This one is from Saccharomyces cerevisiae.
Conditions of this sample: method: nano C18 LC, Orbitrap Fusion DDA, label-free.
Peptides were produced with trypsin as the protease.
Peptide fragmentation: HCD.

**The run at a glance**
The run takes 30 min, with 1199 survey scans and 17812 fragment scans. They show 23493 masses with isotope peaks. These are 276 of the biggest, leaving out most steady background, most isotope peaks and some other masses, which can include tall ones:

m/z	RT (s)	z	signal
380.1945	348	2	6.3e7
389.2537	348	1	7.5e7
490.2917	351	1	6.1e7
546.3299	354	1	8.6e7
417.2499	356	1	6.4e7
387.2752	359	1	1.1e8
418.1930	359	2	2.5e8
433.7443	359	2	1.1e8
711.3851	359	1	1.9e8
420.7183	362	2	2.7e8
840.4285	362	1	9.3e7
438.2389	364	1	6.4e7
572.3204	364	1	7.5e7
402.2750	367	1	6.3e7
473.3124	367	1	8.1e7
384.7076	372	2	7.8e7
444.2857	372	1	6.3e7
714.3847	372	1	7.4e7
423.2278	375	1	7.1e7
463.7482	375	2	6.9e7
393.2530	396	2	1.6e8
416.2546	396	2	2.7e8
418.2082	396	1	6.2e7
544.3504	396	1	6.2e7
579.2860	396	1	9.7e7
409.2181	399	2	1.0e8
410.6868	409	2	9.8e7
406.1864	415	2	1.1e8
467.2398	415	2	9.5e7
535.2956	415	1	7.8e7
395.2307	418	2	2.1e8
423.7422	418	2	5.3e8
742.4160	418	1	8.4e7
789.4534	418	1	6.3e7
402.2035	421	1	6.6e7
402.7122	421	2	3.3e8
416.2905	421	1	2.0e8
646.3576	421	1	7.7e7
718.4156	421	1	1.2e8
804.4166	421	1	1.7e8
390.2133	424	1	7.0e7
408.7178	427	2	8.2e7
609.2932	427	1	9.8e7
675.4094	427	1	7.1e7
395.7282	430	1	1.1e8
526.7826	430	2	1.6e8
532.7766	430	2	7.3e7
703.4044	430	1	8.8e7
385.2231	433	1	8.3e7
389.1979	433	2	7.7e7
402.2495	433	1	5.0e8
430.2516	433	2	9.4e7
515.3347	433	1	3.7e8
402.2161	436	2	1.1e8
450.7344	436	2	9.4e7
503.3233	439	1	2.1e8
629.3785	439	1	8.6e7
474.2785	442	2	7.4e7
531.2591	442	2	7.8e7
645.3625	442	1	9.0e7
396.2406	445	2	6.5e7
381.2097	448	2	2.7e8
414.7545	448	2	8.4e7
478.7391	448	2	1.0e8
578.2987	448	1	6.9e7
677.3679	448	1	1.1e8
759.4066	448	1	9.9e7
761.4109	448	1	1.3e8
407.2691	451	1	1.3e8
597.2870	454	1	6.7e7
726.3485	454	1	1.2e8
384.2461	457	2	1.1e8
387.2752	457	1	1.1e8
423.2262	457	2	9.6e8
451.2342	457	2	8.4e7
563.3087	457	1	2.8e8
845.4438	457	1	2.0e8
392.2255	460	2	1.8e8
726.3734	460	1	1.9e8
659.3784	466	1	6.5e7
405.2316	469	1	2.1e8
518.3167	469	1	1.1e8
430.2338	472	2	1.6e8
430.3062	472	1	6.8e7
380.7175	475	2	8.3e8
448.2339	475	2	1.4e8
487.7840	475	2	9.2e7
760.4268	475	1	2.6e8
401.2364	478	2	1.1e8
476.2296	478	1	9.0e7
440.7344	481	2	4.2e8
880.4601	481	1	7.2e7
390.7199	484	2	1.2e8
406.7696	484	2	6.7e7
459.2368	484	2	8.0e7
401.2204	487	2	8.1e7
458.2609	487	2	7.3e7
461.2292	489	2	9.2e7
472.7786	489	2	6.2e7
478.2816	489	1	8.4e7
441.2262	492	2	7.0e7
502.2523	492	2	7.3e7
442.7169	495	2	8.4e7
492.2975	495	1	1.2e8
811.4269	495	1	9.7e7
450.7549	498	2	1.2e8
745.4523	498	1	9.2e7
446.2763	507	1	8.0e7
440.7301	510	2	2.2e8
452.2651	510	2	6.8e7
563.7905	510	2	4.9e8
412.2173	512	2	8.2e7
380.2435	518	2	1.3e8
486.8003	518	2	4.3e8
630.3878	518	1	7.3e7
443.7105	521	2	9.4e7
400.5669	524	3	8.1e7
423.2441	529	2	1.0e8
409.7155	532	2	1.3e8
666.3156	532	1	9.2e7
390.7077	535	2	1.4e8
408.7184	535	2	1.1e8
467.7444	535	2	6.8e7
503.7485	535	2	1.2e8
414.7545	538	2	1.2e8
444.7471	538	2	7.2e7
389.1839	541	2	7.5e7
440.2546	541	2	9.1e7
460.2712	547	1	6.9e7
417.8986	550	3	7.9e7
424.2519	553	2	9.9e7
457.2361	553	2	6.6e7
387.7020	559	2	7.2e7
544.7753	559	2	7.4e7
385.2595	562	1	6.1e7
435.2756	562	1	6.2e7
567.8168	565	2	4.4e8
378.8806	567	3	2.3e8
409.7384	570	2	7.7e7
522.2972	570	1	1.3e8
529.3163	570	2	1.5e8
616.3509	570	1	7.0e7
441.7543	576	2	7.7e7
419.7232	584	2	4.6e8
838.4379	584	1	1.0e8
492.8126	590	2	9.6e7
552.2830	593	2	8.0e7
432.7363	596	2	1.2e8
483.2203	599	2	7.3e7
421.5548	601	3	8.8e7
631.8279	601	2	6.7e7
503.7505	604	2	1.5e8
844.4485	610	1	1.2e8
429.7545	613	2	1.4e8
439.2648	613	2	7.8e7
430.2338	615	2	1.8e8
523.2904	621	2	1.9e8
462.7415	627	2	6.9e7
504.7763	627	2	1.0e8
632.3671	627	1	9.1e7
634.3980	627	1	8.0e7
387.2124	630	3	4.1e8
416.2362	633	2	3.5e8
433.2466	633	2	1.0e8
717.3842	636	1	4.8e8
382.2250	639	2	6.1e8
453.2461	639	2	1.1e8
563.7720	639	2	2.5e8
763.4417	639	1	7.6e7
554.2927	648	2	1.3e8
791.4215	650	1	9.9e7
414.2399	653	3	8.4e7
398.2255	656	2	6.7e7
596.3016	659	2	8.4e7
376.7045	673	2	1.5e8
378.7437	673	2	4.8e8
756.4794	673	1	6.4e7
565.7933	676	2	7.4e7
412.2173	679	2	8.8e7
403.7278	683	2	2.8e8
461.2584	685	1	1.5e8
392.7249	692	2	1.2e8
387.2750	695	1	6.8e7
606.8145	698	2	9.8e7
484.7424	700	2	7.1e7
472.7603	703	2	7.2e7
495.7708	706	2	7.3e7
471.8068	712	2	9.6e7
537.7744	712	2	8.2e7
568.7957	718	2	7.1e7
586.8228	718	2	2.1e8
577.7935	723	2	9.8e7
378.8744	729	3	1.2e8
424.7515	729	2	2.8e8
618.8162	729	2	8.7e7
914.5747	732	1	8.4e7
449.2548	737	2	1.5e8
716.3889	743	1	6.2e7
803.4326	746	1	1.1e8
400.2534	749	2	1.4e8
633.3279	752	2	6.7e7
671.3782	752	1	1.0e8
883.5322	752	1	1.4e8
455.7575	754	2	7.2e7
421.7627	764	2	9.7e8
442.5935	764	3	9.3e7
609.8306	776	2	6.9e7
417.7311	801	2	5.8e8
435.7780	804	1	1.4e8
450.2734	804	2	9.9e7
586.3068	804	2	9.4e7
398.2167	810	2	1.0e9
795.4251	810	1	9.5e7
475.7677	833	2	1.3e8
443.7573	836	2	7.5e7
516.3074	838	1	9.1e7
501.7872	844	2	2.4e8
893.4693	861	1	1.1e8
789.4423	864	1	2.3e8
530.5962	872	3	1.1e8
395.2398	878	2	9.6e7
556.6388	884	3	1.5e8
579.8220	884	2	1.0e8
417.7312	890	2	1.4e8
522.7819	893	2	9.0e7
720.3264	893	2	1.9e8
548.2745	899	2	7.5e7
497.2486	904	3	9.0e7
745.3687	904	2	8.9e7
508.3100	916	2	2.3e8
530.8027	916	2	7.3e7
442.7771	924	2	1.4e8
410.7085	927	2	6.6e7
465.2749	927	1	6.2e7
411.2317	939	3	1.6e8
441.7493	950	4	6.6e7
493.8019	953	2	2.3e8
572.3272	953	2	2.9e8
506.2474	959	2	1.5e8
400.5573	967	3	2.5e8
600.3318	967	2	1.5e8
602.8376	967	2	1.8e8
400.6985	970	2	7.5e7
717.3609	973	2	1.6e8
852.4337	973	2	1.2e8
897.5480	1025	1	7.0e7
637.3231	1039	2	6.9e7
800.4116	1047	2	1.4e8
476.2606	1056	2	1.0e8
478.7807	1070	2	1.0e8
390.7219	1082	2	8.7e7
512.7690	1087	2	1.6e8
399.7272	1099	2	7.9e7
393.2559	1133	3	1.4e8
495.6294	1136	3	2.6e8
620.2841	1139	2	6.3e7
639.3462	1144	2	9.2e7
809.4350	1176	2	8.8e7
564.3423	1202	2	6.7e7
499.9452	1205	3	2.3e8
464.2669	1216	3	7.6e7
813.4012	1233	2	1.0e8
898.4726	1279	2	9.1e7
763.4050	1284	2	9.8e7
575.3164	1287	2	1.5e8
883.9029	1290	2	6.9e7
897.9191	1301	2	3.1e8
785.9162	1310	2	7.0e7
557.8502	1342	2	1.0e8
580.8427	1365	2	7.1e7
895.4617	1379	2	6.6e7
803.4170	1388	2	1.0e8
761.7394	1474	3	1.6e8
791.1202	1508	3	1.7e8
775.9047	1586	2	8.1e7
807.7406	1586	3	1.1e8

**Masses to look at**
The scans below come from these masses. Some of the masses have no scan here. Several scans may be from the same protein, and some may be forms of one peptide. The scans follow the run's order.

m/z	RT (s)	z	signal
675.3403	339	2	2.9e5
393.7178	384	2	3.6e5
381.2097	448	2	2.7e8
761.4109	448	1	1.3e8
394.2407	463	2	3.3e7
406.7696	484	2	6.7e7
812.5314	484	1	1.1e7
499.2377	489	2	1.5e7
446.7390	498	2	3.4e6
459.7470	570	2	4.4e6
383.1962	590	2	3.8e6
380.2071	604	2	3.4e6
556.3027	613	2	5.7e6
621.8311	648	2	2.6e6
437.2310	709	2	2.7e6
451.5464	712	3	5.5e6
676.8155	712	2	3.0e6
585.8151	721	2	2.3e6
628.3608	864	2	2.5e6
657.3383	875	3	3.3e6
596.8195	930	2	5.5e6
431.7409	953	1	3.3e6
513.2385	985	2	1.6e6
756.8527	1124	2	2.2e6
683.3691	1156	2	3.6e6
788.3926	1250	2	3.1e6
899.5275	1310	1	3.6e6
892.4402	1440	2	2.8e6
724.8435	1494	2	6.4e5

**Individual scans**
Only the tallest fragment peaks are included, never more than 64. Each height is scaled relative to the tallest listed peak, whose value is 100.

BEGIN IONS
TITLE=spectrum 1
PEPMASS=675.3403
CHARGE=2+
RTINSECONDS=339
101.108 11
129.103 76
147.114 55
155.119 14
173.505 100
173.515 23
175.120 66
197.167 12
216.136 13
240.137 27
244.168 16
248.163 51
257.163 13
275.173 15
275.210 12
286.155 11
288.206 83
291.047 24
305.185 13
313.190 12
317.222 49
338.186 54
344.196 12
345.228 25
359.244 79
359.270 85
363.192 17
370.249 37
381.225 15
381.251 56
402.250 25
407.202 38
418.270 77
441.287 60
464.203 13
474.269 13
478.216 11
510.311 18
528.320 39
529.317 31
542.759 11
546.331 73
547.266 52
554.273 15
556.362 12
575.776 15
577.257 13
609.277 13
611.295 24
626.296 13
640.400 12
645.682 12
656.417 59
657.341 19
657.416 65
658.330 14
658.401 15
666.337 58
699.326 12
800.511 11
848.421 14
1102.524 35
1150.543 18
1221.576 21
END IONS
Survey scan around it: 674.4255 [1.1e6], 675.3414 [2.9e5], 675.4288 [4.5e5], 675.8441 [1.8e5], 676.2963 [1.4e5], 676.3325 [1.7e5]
Peptide: KAGSSAGANKDDTK, almost certain
From: Nascent polypeptide-associated complex subunit beta-1 (EGD1, Q02642)
What each peak is: a1 at 101.108 | y1-H2O at 129.103 | y1 at 147.114 | b3-NH3 at 240.137 | y2 at 248.163 | b3 at 257.163 | b4 at 344.196 | y3 at 363.192 | y4 at 478.216 | b12-H2O^2 at 542.759 | y11^2 at 547.266 | y12^2 at 575.776 | y13^2 at 611.295 | precursor-H2O^2 at 666.337 | y8 at 848.421 | b12 at 1102.524 | y12 at 1150.543 | y13 at 1221.576

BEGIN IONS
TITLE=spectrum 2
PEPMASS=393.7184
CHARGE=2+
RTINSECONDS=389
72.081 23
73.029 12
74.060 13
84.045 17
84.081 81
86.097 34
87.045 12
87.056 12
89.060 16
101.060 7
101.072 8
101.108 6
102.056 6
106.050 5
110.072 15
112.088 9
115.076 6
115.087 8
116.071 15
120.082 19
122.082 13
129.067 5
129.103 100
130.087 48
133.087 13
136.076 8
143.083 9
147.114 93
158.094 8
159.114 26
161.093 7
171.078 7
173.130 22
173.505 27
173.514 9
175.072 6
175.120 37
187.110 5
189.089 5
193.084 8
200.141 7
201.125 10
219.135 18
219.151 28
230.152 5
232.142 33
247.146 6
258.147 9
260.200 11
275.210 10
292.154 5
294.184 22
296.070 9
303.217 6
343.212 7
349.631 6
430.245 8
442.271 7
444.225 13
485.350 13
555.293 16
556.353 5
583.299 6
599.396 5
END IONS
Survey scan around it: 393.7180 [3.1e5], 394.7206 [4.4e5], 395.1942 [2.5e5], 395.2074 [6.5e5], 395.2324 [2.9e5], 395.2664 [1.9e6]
Peptide: SVRPDGR, highly likely
From: N-terminal acetyltransferase B complex catalytic subunit NAT3 (NAT3, Q06504)
What each peak is: Imm-V at 72.081 | Imm-R-NH3 at 112.088 | y1-NH3 at 158.094 | a2 at 159.114 | y1 at 175.120 | b2 at 187.110 | y2 at 232.142 | y5-NH3^2 at 292.154 | b3 at 343.212 | y4 at 444.225 | b5 at 555.293 | y5-NH3 at 583.299

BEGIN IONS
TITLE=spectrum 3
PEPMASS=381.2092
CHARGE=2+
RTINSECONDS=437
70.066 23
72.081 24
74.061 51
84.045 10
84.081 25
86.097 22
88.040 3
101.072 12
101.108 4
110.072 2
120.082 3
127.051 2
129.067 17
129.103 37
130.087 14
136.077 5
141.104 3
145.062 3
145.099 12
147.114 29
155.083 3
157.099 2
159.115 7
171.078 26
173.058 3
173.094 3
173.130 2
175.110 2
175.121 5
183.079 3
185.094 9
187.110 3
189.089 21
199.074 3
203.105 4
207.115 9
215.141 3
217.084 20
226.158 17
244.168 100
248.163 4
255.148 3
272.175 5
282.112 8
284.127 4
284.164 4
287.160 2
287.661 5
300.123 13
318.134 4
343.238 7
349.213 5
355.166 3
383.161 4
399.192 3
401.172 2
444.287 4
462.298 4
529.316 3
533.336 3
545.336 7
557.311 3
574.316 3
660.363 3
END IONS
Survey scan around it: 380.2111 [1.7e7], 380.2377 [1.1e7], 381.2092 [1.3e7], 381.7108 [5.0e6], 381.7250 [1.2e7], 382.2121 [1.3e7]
Peptide: TDTTVPK, almost certain
From: Small ribosomal subunit protein eS6A (RPS6A, P0CX37)
What each peak is: Imm-P at 70.066 | Imm-V at 72.081 | a1 at 74.061 | Imm-K-NH3 at 84.081 | Imm-D at 88.040 | Imm-K at 101.108 | y1-H2O at 129.103 | y1-NH3 at 130.087 | y1 at 147.114 | int. TT-CO at 175.110 | int. TT-H2O at 185.094 | a2 at 189.089 | b2-H2O at 199.074 | int. TT at 203.105 | b2 at 217.084 | y2-H2O at 226.158 | y2 at 244.168 | b3-H2O at 300.123 | b3 at 318.134 | y3 at 343.238 | b4-H2O at 401.172 | y4 at 444.287 | y5 at 545.336 | y6 at 660.363

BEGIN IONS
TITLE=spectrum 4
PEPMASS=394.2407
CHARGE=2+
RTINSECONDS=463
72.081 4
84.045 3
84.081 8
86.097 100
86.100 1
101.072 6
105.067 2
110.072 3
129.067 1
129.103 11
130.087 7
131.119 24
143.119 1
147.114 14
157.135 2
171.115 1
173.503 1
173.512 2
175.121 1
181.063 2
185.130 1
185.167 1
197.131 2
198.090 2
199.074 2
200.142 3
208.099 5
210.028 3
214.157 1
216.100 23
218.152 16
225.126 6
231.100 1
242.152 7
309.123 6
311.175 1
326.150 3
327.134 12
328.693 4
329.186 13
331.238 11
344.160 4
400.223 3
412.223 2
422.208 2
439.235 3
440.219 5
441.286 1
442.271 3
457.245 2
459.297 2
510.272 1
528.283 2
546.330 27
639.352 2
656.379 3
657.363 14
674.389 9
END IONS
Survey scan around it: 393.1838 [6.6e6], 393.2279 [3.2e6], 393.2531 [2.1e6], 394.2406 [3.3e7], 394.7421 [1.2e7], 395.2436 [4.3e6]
Peptide: LQSQLAK, almost certain
From: Nascent polypeptide-associated complex subunit beta-1 (EGD1, Q02642)
What each peak is: Imm-Q-NH3 at 84.045 | Imm-K-NH3 at 84.081 | Imm-L/I at 86.097 | Imm-Q at 101.072 | y1-H2O at 129.103 | y1-NH3 at 130.087 | y1 at 147.114 | int. LA-CO at 157.135 | int. LA at 185.130 | int. QS-H2O at 198.090 | y2-H2O at 200.142 | a2 at 214.157 | int. QS at 216.100 | y2 at 218.152 | b2-NH3 at 225.126 | b2 at 242.152 | b3-H2O at 311.175 | int. QSQ-H2O at 326.150 | y6-H2O^2 at 328.693 | b3 at 329.186 | y3 at 331.238 | int. QSQ at 344.160 | int. SQLA at 400.223 | b4-H2O at 439.235 | b4-NH3 at 440.219 | y4-H2O at 441.286 | y4-NH3 at 442.271 | b4 at 457.245 | y4 at 459.297 | y5 at 546.330 | y6-H2O at 656.379 | y6-NH3 at 657.363 | y6 at 674.389

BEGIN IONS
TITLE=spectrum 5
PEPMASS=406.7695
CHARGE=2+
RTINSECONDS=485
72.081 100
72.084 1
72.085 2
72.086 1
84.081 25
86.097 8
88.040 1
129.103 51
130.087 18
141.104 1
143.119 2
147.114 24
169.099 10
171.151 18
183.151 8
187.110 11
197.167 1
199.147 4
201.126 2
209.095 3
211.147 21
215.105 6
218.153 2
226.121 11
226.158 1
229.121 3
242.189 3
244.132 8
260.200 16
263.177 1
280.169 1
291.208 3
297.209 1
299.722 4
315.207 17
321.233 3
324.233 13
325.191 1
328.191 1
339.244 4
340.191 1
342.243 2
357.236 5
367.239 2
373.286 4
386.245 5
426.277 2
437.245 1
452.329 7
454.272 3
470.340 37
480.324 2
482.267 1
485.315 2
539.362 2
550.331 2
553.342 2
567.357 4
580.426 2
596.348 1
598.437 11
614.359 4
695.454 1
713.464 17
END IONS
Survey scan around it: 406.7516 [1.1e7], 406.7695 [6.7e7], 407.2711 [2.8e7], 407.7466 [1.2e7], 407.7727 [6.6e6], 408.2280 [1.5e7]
Peptide: VDKPLLK, almost certain
From: Large ribosomal subunit protein uL2B (RPL2B, P0CX46)
What each peak is: Imm-V at 72.081 | Imm-K-NH3 at 84.081 | Imm-L/I at 86.097 | Imm-D at 88.040 | y1-H2O at 129.103 | y1-NH3 at 130.087 | y1 at 147.114 | int. PL-CO at 183.151 | a2 at 187.110 | int. PL at 211.147 | b2 at 215.105 | int. KP at 226.158 | y2-H2O at 242.189 | int. DK at 244.132 | y2 at 260.200 | y5-NH3^2 at 291.208 | y5^2 at 299.722 | a3 at 315.207 | int. PLL at 324.233 | b3-H2O at 325.191 | int. KPL at 339.244 | y6^2 at 357.236 | y3 at 373.286 | y4-H2O at 452.329 | int. DKPL at 454.272 | y4 at 470.340 | b5 at 553.342 | y5 at 598.437 | y6-H2O at 695.454 | y6 at 713.464
Likely co-fragmented peptide: VVEVAPAK, 2+, precursor 406.75. Ions: b2 at 199.147 | y2 at 218.153 | b3 at 328.191 | y4 at 386.245 | y5 at 485.315 | y6 at 614.359

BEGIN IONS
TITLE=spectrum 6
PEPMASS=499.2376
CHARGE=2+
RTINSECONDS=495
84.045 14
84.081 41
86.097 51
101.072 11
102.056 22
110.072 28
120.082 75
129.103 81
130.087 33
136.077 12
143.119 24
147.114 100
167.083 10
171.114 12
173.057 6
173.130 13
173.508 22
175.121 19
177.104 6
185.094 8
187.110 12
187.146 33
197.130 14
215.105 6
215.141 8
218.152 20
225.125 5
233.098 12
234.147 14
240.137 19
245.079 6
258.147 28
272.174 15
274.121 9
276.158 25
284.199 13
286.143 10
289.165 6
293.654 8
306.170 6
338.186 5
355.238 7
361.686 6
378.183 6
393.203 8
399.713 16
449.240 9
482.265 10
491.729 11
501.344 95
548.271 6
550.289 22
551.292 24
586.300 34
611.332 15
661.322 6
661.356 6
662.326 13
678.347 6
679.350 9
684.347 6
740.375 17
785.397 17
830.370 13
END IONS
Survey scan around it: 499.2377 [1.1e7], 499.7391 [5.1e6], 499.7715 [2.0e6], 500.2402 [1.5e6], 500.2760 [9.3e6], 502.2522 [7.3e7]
Peptide: unknown

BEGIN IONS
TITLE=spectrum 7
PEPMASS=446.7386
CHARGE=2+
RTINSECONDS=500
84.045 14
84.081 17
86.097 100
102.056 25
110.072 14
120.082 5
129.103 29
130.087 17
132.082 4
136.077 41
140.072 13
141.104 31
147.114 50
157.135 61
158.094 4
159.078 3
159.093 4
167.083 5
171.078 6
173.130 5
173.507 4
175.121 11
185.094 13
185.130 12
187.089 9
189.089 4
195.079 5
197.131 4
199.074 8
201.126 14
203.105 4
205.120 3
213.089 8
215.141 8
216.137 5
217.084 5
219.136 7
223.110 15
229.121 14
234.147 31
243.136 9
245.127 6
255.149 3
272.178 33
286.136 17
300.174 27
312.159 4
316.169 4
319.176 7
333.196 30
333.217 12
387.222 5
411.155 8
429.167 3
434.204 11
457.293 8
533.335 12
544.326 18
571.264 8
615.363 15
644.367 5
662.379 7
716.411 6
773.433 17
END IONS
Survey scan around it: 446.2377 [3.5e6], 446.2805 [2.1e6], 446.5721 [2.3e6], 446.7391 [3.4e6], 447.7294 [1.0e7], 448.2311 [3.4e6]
Peptide: ETESLVSK, almost certain
From: ATP synthase subunit d, mitochondrial (ATP7, P30902)
What each peak is: Imm-E-H2O at 84.045 | Imm-K-NH3 at 84.081 | Imm-L/I at 86.097 | a1 at 102.056 | y1-H2O at 129.103 | y1-NH3 at 130.087 | y1 at 147.114 | a2 at 203.105 | b2-H2O at 213.089 | y4-NH3^2 at 215.141 | y2-H2O at 216.137 | y2 at 234.147 | y3 at 333.217 | b4-H2O at 429.167 | y5 at 533.335 | y6-H2O at 644.367 | y6 at 662.379
Likely co-fragmented peptide: AIESYGTASGKPR, 3+, precursor 446.24. Ions: y1 at 175.121 | b2 at 185.130 | y4 at 457.293 | y5 at 544.326 | y6 at 615.363 | y7 at 716.411 | y8 at 773.433

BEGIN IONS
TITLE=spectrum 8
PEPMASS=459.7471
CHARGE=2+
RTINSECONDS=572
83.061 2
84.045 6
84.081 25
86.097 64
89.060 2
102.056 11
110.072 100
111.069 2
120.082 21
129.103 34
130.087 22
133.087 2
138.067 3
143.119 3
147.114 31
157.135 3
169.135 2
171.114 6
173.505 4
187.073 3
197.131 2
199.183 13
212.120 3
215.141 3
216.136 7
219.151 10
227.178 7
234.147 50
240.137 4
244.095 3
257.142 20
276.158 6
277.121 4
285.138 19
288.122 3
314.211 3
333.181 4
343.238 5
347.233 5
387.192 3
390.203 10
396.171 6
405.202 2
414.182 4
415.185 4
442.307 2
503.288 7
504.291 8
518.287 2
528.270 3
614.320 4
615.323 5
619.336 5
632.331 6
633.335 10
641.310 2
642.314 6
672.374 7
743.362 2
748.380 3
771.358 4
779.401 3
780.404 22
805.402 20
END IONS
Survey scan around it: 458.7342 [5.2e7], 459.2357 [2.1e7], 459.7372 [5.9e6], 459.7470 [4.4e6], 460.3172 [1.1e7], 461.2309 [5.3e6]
Peptide: IGETLEEK, almost certain
From: Triosephosphate isomerase (TPI1, P00942)
What each peak is: Imm-E-H2O at 84.045 | Imm-K-NH3 at 84.081 | Imm-L/I at 86.097 | Imm-E at 102.056 | y1-H2O at 129.103 | y1-NH3 at 130.087 | a2 at 143.119 | y1 at 147.114 | b2 at 171.114 | y2 at 276.158 | int. GET at 288.122 | y3-H2O at 387.192 | y3 at 405.202 | y4 at 518.287 | y5 at 619.336 | y6 at 748.380 | y7 at 805.402

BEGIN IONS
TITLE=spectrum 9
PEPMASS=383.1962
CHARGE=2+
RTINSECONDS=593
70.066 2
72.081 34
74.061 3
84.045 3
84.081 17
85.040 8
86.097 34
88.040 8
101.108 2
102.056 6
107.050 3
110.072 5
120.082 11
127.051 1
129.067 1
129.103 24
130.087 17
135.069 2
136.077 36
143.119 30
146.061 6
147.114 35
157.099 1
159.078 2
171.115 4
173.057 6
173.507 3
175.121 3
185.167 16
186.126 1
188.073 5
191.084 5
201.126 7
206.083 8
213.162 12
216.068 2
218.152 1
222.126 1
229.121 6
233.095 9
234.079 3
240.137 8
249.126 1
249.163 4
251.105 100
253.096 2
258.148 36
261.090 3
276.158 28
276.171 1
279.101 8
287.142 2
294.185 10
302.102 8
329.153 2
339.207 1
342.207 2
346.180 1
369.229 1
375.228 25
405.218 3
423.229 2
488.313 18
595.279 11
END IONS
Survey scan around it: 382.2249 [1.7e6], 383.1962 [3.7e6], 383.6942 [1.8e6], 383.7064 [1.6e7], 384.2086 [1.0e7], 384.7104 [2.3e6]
Peptide: AVGDEFK, highly likely
From: Small ribosomal subunit protein eS6A (RPS6A, P0CX37)
What each peak is: Imm-V at 72.081 | Imm-E-H2O at 84.045 | Imm-K-NH3 at 84.081 | Imm-D at 88.040 | Imm-K at 101.108 | Imm-E at 102.056 | Imm-F at 120.082 | y1-H2O at 129.103 | y1-NH3 at 130.087 | a2 at 143.119 | y1 at 147.114 | b2 at 171.115 | y2-H2O at 276.171 | y2 at 294.185 | int. GDE at 302.102 | y3-H2O at 405.218 | y3 at 423.229 | y5 at 595.279

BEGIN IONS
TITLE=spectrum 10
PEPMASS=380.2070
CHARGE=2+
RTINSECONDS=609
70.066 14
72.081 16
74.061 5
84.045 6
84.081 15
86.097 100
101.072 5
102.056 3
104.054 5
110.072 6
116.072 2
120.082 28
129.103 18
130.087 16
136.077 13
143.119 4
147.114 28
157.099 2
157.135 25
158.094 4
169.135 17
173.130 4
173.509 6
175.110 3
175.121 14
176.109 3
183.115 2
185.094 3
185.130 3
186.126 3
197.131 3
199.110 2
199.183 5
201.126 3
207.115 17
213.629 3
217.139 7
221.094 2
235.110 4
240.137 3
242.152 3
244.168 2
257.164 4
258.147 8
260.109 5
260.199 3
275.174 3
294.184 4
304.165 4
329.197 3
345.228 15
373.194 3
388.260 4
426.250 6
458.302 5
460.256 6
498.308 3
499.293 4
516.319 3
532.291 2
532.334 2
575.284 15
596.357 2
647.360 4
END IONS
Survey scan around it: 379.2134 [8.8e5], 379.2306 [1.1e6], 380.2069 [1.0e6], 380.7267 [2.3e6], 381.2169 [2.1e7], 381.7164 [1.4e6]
Peptide: AIDDLGR, about even
From: Isoleucine--tRNA ligase, cytoplasmic (ILS1, P09436), if the peptide is right
What each peak is: Imm-L/I at 86.097 | a2 at 157.135 | y1-NH3 at 158.094 | y1 at 175.121 | b2 at 185.130 | y3 at 345.228 | y4 at 460.256 | y5 at 575.284

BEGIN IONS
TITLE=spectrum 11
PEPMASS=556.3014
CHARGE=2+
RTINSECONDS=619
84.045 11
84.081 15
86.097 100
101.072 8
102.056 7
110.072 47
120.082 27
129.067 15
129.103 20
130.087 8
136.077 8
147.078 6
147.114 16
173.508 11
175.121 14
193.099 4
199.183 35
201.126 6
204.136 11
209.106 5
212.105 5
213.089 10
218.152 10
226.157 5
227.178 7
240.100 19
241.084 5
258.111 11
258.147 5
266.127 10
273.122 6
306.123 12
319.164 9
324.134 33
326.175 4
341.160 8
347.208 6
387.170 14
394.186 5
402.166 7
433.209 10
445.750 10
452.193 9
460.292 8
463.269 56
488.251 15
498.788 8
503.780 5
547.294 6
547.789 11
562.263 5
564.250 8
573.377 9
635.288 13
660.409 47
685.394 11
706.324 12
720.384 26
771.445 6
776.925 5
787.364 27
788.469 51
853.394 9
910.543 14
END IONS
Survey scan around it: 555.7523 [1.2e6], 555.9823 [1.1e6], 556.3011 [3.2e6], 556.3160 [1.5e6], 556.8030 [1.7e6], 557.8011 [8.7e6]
Peptide: DAHQSLLATR, almost certain
From: Pyruvate carboxylase 2 (PYC2, P32327) (or a close relative)
What each peak is: Imm-Q-NH3 at 84.045 | Imm-L/I at 86.097 | Imm-Q at 101.072 | Imm-H at 110.072 | y1 at 175.121 | int. LL-CO at 199.183 | int. SL at 201.126 | int. AH at 209.106 | int. LL at 227.178 | int. HQ at 266.127 | b3-H2O at 306.123 | b3 at 324.134 | y3 at 347.208 | b4 at 452.193 | y4 at 460.292 | y8^2 at 463.269 | y9^2 at 498.788 | precursor-H2O^2 at 547.294 | precursor-NH3^2 at 547.789 | y5 at 573.377 | b6-NH3 at 635.288 | y6 at 660.409 | y7-NH3 at 771.445 | y7 at 788.469

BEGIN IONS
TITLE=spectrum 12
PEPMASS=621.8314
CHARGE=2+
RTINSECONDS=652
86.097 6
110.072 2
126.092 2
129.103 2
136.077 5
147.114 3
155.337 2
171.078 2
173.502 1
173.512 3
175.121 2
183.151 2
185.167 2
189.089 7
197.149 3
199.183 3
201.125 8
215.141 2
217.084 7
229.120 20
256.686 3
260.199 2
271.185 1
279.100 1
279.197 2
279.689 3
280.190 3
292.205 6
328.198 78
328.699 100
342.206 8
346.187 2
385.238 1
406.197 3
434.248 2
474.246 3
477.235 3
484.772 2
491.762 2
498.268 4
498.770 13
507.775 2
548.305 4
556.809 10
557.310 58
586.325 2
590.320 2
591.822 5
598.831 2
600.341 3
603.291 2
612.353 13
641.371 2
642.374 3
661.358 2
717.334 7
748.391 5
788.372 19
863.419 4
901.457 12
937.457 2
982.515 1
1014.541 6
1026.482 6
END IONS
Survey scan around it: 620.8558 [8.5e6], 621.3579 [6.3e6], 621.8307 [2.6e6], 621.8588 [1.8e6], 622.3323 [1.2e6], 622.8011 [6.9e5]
Peptide: VEIIANEQGNR, almost certain
From: Ribosome-associated molecular chaperone SSB2 (SSB2, P40150) (or a close relative)
What each peak is: Imm-L/I at 86.097 | y1 at 175.121 | a2 at 201.125 | b2 at 229.120 | b3 at 342.206 | y3 at 346.187 | y4 at 474.246 | y9-H2O^2 at 498.770 | y9^2 at 507.775 | y5 at 603.291 | y6 at 717.334 | y7 at 788.372 | y8 at 901.457 | y9 at 1014.541

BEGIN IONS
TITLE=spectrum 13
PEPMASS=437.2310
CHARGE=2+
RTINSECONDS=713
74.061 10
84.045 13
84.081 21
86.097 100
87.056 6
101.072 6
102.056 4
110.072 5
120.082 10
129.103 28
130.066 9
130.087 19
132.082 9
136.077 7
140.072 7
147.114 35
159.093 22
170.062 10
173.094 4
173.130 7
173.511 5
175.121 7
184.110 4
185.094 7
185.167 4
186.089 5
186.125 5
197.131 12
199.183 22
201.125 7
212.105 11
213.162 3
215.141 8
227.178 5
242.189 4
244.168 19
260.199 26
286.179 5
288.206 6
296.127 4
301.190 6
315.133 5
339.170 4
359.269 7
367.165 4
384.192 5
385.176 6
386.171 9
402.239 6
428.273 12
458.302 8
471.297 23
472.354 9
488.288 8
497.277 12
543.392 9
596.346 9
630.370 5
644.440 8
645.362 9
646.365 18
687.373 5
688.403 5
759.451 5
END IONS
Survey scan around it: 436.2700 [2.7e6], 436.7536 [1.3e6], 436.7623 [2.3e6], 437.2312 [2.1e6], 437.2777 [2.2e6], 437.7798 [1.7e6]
Peptide: WTDPNLK, highly likely
From: 26S proteasome regulatory subunit RPN1 (RPN1, P38764)
What each peak is: Imm-T at 74.061 | Imm-K-NH3 at 84.081 | Imm-L/I at 86.097 | Imm-N at 87.056 | y1-H2O at 129.103 | y1-NH3 at 130.087 | y1 at 147.114 | Imm-W at 159.093 | y2 at 260.199 | y4 at 471.297 | y6 at 687.373

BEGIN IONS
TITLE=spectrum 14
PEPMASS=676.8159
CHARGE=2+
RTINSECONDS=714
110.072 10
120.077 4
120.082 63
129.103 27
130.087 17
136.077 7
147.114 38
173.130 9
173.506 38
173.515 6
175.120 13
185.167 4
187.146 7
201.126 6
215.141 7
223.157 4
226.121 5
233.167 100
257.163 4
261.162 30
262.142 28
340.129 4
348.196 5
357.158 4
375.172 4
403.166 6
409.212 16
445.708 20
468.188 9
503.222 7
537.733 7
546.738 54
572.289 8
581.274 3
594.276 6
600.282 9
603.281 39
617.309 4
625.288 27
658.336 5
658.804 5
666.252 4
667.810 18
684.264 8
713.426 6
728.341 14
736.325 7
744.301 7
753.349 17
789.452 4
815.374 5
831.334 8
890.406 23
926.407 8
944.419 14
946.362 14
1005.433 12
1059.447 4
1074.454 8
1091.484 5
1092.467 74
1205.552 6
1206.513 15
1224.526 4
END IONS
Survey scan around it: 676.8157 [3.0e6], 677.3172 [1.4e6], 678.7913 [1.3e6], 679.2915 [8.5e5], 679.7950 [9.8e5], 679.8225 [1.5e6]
Peptide: FLSDHQSEFDK, almost certain
From: Uncharacterized trans-sulfuration enzyme YHR112C (YHR112C, P38716)
What each peak is: Imm-H at 110.072 | Imm-F at 120.082 | y1-H2O at 129.103 | y1-NH3 at 130.087 | y1 at 147.114 | int. LS-CO at 173.130 | int. LS at 201.126 | a2 at 233.167 | b2 at 261.162 | y2 at 262.142 | int. SDH at 340.129 | b3 at 348.196 | y3 at 409.212 | y7^2 at 445.708 | int. SDHQ at 468.188 | y8^2 at 503.222 | b9-NH3^2 at 537.733 | y9^2 at 546.738 | a5 at 572.289 | y10-H2O^2 at 594.276 | b5 at 600.282 | y10^2 at 603.281 | y5 at 625.288 | precursor-H2O^2 at 667.810 | b6 at 728.341 | y6-NH3 at 736.325 | y6 at 753.349 | b7 at 815.374 | y7 at 890.406 | b8-H2O at 926.407 | b8 at 944.419 | y8 at 1005.433 | b9-NH3 at 1074.454 | b9 at 1091.484 | y9 at 1092.467 | y10 at 1205.552 | b10 at 1206.513

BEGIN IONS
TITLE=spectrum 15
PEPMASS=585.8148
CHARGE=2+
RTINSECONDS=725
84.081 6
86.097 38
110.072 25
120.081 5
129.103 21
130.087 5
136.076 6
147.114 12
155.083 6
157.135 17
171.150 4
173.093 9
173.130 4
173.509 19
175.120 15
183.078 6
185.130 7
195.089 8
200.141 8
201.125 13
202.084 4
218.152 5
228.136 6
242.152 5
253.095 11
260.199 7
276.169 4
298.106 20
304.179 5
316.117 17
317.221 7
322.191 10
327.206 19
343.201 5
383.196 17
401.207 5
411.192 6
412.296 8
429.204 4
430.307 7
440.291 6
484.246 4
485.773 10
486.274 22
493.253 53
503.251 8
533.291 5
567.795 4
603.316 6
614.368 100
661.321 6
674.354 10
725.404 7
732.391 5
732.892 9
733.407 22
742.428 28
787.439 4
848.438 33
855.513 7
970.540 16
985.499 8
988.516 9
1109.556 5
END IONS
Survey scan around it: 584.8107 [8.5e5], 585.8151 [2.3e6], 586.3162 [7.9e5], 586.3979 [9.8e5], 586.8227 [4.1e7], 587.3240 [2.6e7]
Peptide: EADIQPQLTR, almost certain
From: Chorismate synthase ARO2 (ARO2, P28777)
What each peak is: Imm-L/I at 86.097 | a2 at 173.093 | y1 at 175.120 | b2-H2O at 183.078 | y2 at 276.169 | b3-H2O at 298.106 | b3 at 316.117 | int. QLT at 343.201 | a4 at 401.207 | b4-H2O at 411.192 | b4 at 429.204 | y8^2 at 485.773 | y5 at 614.368 | y6-NH3 at 725.404 | y6 at 742.428 | y7 at 855.513 | y8 at 970.540

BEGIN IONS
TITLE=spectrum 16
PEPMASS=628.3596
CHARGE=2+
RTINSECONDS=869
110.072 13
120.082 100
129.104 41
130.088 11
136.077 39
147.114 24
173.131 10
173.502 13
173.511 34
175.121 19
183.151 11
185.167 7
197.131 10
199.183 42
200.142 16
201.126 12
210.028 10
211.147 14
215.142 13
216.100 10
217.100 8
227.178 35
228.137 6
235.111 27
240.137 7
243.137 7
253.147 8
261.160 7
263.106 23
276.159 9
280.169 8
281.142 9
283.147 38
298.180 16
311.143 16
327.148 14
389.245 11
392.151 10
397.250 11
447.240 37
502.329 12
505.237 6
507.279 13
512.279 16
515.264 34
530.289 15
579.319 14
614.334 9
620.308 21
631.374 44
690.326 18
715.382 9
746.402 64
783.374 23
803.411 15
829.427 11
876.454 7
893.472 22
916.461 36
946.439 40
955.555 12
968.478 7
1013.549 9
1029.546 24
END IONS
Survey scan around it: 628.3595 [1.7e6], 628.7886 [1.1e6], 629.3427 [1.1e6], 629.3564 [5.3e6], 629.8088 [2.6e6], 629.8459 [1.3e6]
Peptide: LIISNTVPQDR, almost certain
From: Ribose-phosphate pyrophosphokinase 5 (PRS5, Q12265)
What each peak is: y1 at 175.121 | a2 at 199.183 | b2 at 227.178 | y4 at 515.264 | y5 at 614.334 | y6 at 715.382 | y7 at 829.427 | y8 at 916.461 | y9 at 1029.546

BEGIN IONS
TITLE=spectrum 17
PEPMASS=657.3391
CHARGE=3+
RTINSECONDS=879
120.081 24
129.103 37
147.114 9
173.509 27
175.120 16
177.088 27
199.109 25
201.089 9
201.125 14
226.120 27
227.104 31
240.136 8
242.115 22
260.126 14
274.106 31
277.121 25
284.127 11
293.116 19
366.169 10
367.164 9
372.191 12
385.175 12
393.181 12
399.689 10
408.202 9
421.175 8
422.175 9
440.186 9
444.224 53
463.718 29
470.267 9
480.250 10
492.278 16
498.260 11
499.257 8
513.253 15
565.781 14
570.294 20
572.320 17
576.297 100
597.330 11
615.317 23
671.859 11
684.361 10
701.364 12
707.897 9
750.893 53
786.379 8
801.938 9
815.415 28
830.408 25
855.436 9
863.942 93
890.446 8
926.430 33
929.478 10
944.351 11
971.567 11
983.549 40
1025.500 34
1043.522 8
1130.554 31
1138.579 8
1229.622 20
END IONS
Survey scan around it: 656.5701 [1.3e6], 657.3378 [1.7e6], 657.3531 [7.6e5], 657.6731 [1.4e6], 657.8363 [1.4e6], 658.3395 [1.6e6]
Peptide: GSVPEGTIVSNVEEKPGDR, almost certain
From: Large ribosomal subunit protein uL2B (RPL2B, P0CX46)
What each peak is: y1 at 175.120 | b3-H2O at 226.120 | int. PEG at 284.127 | int. PEGT at 385.175 | y4 at 444.224 | int. PEGTI at 498.260 | y10^2 at 565.781 | y5 at 572.320 | y16^3 at 576.297 | int. PEGTIV at 597.330 | y11^2 at 615.317 | y12^2 at 671.859 | y6 at 701.364 | y14^2 at 750.893 | y15^2 at 815.415 | y7 at 830.408 | y16-NH3^2 at 855.436 | y16^2 at 863.942 | y8 at 929.478 | y9 at 1043.522 | y10 at 1130.554 | y11 at 1229.622

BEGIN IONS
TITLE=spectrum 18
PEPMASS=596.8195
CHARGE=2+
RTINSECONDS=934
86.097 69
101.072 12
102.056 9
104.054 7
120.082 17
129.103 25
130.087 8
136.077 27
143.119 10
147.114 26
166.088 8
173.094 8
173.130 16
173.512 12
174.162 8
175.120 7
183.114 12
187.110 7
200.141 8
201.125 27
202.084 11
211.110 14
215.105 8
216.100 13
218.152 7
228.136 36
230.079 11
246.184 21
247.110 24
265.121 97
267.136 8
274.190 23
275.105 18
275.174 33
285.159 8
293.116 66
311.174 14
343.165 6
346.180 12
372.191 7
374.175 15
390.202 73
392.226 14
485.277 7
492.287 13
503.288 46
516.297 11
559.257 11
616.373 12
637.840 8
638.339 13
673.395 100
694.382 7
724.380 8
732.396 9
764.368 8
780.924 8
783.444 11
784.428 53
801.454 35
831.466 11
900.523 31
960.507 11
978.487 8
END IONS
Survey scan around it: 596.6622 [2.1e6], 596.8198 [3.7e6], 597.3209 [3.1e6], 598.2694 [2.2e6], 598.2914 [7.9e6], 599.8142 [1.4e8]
Peptide: EYVEGILNGAK, almost certain
From: Tryptophan synthase (TRP5, P00931) (or a close relative)
What each peak is: Imm-L/I at 86.097 | a1 at 102.056 | y1-H2O at 129.103 | y1-NH3 at 130.087 | Imm-Y at 136.077 | y1 at 147.114 | y2-H2O at 200.141 | y2-NH3 at 201.125 | y2 at 218.152 | int. LN at 228.136 | a2 at 265.121 | b2-H2O at 275.105 | y3 at 275.174 | int. LNG at 285.159 | b2 at 293.116 | y4-NH3 at 372.191 | b3-H2O at 374.175 | y8-H2O^2 at 392.226 | y5-NH3 at 485.277 | y8-H2O at 783.444 | y8-NH3 at 784.428 | y8 at 801.454 | y9 at 900.523

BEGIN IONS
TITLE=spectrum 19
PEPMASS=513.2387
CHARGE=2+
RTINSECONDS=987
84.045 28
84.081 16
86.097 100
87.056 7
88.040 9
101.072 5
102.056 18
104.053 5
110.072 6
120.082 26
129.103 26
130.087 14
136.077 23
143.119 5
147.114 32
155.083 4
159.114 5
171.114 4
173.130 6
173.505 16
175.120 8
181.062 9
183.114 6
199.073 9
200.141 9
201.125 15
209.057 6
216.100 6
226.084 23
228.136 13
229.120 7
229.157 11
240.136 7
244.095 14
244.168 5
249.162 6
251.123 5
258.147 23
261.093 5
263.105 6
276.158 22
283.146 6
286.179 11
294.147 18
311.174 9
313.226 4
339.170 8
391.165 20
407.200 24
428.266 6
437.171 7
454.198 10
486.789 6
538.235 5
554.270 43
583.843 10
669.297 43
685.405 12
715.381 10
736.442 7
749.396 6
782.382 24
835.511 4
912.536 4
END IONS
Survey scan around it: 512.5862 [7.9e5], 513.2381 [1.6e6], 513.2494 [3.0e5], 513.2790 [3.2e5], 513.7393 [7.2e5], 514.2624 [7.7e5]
Peptide: ENLDFMEK, almost certain
From: Uncharacterized trans-sulfuration enzyme YHR112C (YHR112C, P38716)
What each peak is: Imm-E-H2O at 84.045 | Imm-K-NH3 at 84.081 | Imm-L/I at 86.097 | Imm-N at 87.056 | Imm-D at 88.040 | a1 at 102.056 | Imm-M at 104.053 | Imm-F at 120.082 | y1-H2O at 129.103 | y1-NH3 at 130.087 | y1 at 147.114 | int. NL-CO at 200.141 | int. LD-CO at 201.125 | a2 at 216.100 | b2-H2O at 226.084 | int. NL at 228.136 | int. LD at 229.120 | b2 at 244.095 | y2-H2O at 258.147 | int. ME at 261.093 | int. DF at 263.105 | y2 at 276.158 | b3-H2O at 339.170 | y3 at 407.200 | b4-H2O at 454.198 | y4 at 554.270 | y5 at 669.297 | y6 at 782.382

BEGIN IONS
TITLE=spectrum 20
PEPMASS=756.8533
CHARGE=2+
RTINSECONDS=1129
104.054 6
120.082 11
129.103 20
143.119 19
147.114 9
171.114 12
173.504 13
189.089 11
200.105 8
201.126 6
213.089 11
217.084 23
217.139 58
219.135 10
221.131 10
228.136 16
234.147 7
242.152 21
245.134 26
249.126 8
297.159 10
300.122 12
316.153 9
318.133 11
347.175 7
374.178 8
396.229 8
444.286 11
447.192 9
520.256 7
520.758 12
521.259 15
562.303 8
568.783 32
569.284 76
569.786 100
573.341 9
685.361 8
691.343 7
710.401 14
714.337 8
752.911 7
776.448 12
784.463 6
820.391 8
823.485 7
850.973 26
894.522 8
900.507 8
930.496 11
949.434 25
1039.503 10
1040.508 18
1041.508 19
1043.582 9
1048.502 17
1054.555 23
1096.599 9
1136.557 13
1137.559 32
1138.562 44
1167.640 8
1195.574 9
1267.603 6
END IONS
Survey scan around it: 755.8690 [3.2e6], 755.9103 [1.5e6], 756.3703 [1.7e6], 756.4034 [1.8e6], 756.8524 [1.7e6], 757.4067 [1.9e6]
Peptide: SETFVEEEWQTK, almost certain
From: Glucan endo-1,3-beta-D-glucosidase 1 (DSE4, P53753)
What each peak is: Imm-F at 120.082 | y1-H2O at 129.103 | y1 at 147.114 | a2 at 189.089 | b2 at 217.084 | b3-H2O at 300.122 | b3 at 318.133 | b4-H2O at 447.192 | y4 at 562.303 | y5 at 691.343 | y6 at 820.391 | y7 at 949.434 | y8 at 1048.502 | y9 at 1195.574

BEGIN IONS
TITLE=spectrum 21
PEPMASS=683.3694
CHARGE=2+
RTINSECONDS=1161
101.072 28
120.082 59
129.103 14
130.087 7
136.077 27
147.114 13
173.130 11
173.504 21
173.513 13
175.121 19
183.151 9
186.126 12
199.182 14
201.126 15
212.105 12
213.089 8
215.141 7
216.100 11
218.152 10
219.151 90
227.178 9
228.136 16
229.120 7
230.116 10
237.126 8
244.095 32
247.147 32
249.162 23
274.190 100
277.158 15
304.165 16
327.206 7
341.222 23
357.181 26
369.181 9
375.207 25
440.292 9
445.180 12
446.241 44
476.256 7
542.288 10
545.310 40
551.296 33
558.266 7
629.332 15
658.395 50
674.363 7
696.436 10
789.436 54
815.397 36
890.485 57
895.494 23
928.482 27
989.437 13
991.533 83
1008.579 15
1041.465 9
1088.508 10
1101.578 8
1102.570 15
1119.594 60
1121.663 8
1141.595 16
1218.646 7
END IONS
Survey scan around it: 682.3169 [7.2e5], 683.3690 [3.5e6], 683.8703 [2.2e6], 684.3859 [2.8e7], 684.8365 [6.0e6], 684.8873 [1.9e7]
Peptide: FVQTTMLVGDVR, almost certain
From: Ribose-phosphate pyrophosphokinase 5 (PRS5, Q12265)
What each peak is: Imm-Q at 101.072 | Imm-F at 120.082 | y1 at 175.121 | int. QT-H2O at 212.105 | a2 at 219.151 | int. VQ at 228.136 | int. QT at 230.116 | b2 at 247.147 | y2 at 274.190 | b3 at 375.207 | y4 at 446.241 | b4 at 476.256 | y5 at 545.310 | y10-H2O^2 at 551.296 | y6 at 658.395 | precursor-H2O^2 at 674.363 | y7 at 789.436 | y8 at 890.485 | y9 at 991.533 | y10-H2O at 1101.578 | y10-NH3 at 1102.570 | y10 at 1119.594

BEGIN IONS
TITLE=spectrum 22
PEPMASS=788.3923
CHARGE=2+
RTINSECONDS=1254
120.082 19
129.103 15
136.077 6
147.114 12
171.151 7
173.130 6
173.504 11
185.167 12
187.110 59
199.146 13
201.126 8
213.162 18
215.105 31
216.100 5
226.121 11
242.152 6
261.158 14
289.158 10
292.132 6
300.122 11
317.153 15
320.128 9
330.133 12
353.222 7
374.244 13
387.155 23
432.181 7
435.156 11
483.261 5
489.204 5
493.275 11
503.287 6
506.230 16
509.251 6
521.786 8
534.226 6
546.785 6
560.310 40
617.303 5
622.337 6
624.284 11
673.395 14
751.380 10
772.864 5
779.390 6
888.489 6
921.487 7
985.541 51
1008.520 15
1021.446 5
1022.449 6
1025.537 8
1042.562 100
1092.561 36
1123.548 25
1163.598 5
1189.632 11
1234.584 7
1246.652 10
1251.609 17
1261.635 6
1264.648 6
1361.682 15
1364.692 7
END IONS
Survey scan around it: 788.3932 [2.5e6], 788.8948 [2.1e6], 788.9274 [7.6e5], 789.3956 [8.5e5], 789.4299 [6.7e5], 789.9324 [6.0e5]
Peptide: DVDGFGPTNIGELNK, almost certain
From: C-1-tetrahydrofolate synthase, cytoplasmic (ADE3, P07245)
What each peak is: Imm-F at 120.082 | y1-H2O at 129.103 | y1 at 147.114 | a2 at 187.110 | b2 at 215.105 | int. TN at 216.100 | y2 at 261.158 | int. DGF at 320.128 | b3 at 330.133 | y3 at 374.244 | b4 at 387.155 | int. PTNIG at 483.261 | y9^2 at 493.275 | y4 at 503.287 | a5 at 506.230 | y10^2 at 521.786 | b5 at 534.226 | y5 at 560.310 | y6 at 673.395 | precursor-H2O^2 at 779.390 | y8 at 888.489 | y9 at 985.541 | y10-NH3 at 1025.537 | y10 at 1042.562 | y11 at 1189.632 | y12 at 1246.652 | y13 at 1361.682
Likely co-fragmented peptide: VLIQDSGLELNYGR, 2+, precursor 788.93. Ions: b2 at 213.162 | y4 at 509.251 | y5 at 622.337 | y6 at 751.380 | y8 at 921.487 | y9 at 1008.520 | y10 at 1123.548 | y11 at 1251.609 | y12 at 1364.692

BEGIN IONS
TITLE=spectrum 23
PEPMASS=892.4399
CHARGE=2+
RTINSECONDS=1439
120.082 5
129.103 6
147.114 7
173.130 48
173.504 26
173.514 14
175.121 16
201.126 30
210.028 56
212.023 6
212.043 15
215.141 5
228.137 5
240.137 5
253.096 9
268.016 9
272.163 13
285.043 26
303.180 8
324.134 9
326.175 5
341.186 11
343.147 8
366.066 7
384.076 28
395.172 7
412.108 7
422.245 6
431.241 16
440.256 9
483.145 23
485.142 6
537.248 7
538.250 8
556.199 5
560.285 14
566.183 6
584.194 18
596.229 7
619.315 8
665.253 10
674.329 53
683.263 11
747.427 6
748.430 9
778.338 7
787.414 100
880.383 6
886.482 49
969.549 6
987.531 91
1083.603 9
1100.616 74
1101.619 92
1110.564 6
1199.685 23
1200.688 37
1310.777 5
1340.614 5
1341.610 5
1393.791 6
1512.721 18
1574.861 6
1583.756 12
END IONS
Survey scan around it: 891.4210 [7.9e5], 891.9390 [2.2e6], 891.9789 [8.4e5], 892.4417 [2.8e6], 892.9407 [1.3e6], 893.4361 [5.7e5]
Peptide: unidentified

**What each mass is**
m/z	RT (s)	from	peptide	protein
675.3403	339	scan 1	KAGSSAGANKDDTK	EGD1
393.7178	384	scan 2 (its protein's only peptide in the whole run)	SVRPDGR	NAT3 (rests on one peptide)
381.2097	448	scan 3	TDTTVPK	RPS6A
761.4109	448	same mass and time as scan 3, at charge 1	TDTTVPK	RPS6A
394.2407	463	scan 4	LQSQLAK	EGD1
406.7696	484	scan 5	VDKPLLK	RPL2B
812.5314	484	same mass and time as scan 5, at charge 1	VDKPLLK	RPL2B
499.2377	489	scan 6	unknown	-
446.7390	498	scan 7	ETESLVSK	ATP7
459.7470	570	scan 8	IGETLEEK	TPI1
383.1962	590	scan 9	AVGDEFK	RPS6A
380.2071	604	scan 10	AIDDLGR (only a guess)	ILS1, if the peptide is right
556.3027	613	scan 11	DAHQSLLATR	PYC2 (or a close relative)
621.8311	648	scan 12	VEIIANEQGNR	SSB2 (or a close relative)
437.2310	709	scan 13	WTDPNLK	RPN1
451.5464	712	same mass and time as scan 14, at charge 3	FLSDHQSEFDK	YHR112C
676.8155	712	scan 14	FLSDHQSEFDK	YHR112C
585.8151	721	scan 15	EADIQPQLTR	ARO2
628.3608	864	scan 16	LIISNTVPQDR	PRS5
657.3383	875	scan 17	GSVPEGTIVSNVEEKPGDR	RPL2B
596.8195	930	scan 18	EYVEGILNGAK	TRP5 (or a close relative)
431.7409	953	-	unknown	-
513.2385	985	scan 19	ENLDFMEK	YHR112C
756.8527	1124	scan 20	SETFVEEEWQTK	DSE4
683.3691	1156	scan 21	FVQTTMLVGDVR	PRS5
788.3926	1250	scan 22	DVDGFGPTNIGELNK	ADE3
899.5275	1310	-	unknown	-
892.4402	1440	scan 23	unknown	-
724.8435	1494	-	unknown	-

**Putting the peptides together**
- Scans 1 and 4: 2 peptides of Nascent polypeptide-associated complex subunit beta-1 (EGD1, Q02642). These scans cover residues 30-50 of its 157 residues.
- Scans 3 and 9: 2 peptides of Small ribosomal subunit protein eS6A (RPS6A, P0CX37). These scans cover residues 40-46 and 125-131 of its 236 residues.
- Scans 5 and 17: 2 peptides of Large ribosomal subunit protein uL2B (RPL2B, P0CX46). These scans cover residues 105-123 and 175-181 of its 254 residues.
- Scans 14 and 19: 2 peptides of Uncharacterized trans-sulfuration enzyme YHR112C (YHR112C, P38716). These scans cover residues 45-52 and 265-275 of its 378 residues.
- Scans 16 and 21: 2 peptides of Ribose-phosphate pyrophosphokinase 5 (PRS5, Q12265). These scans cover residues 378-389 and 446-456 of its 496 residues.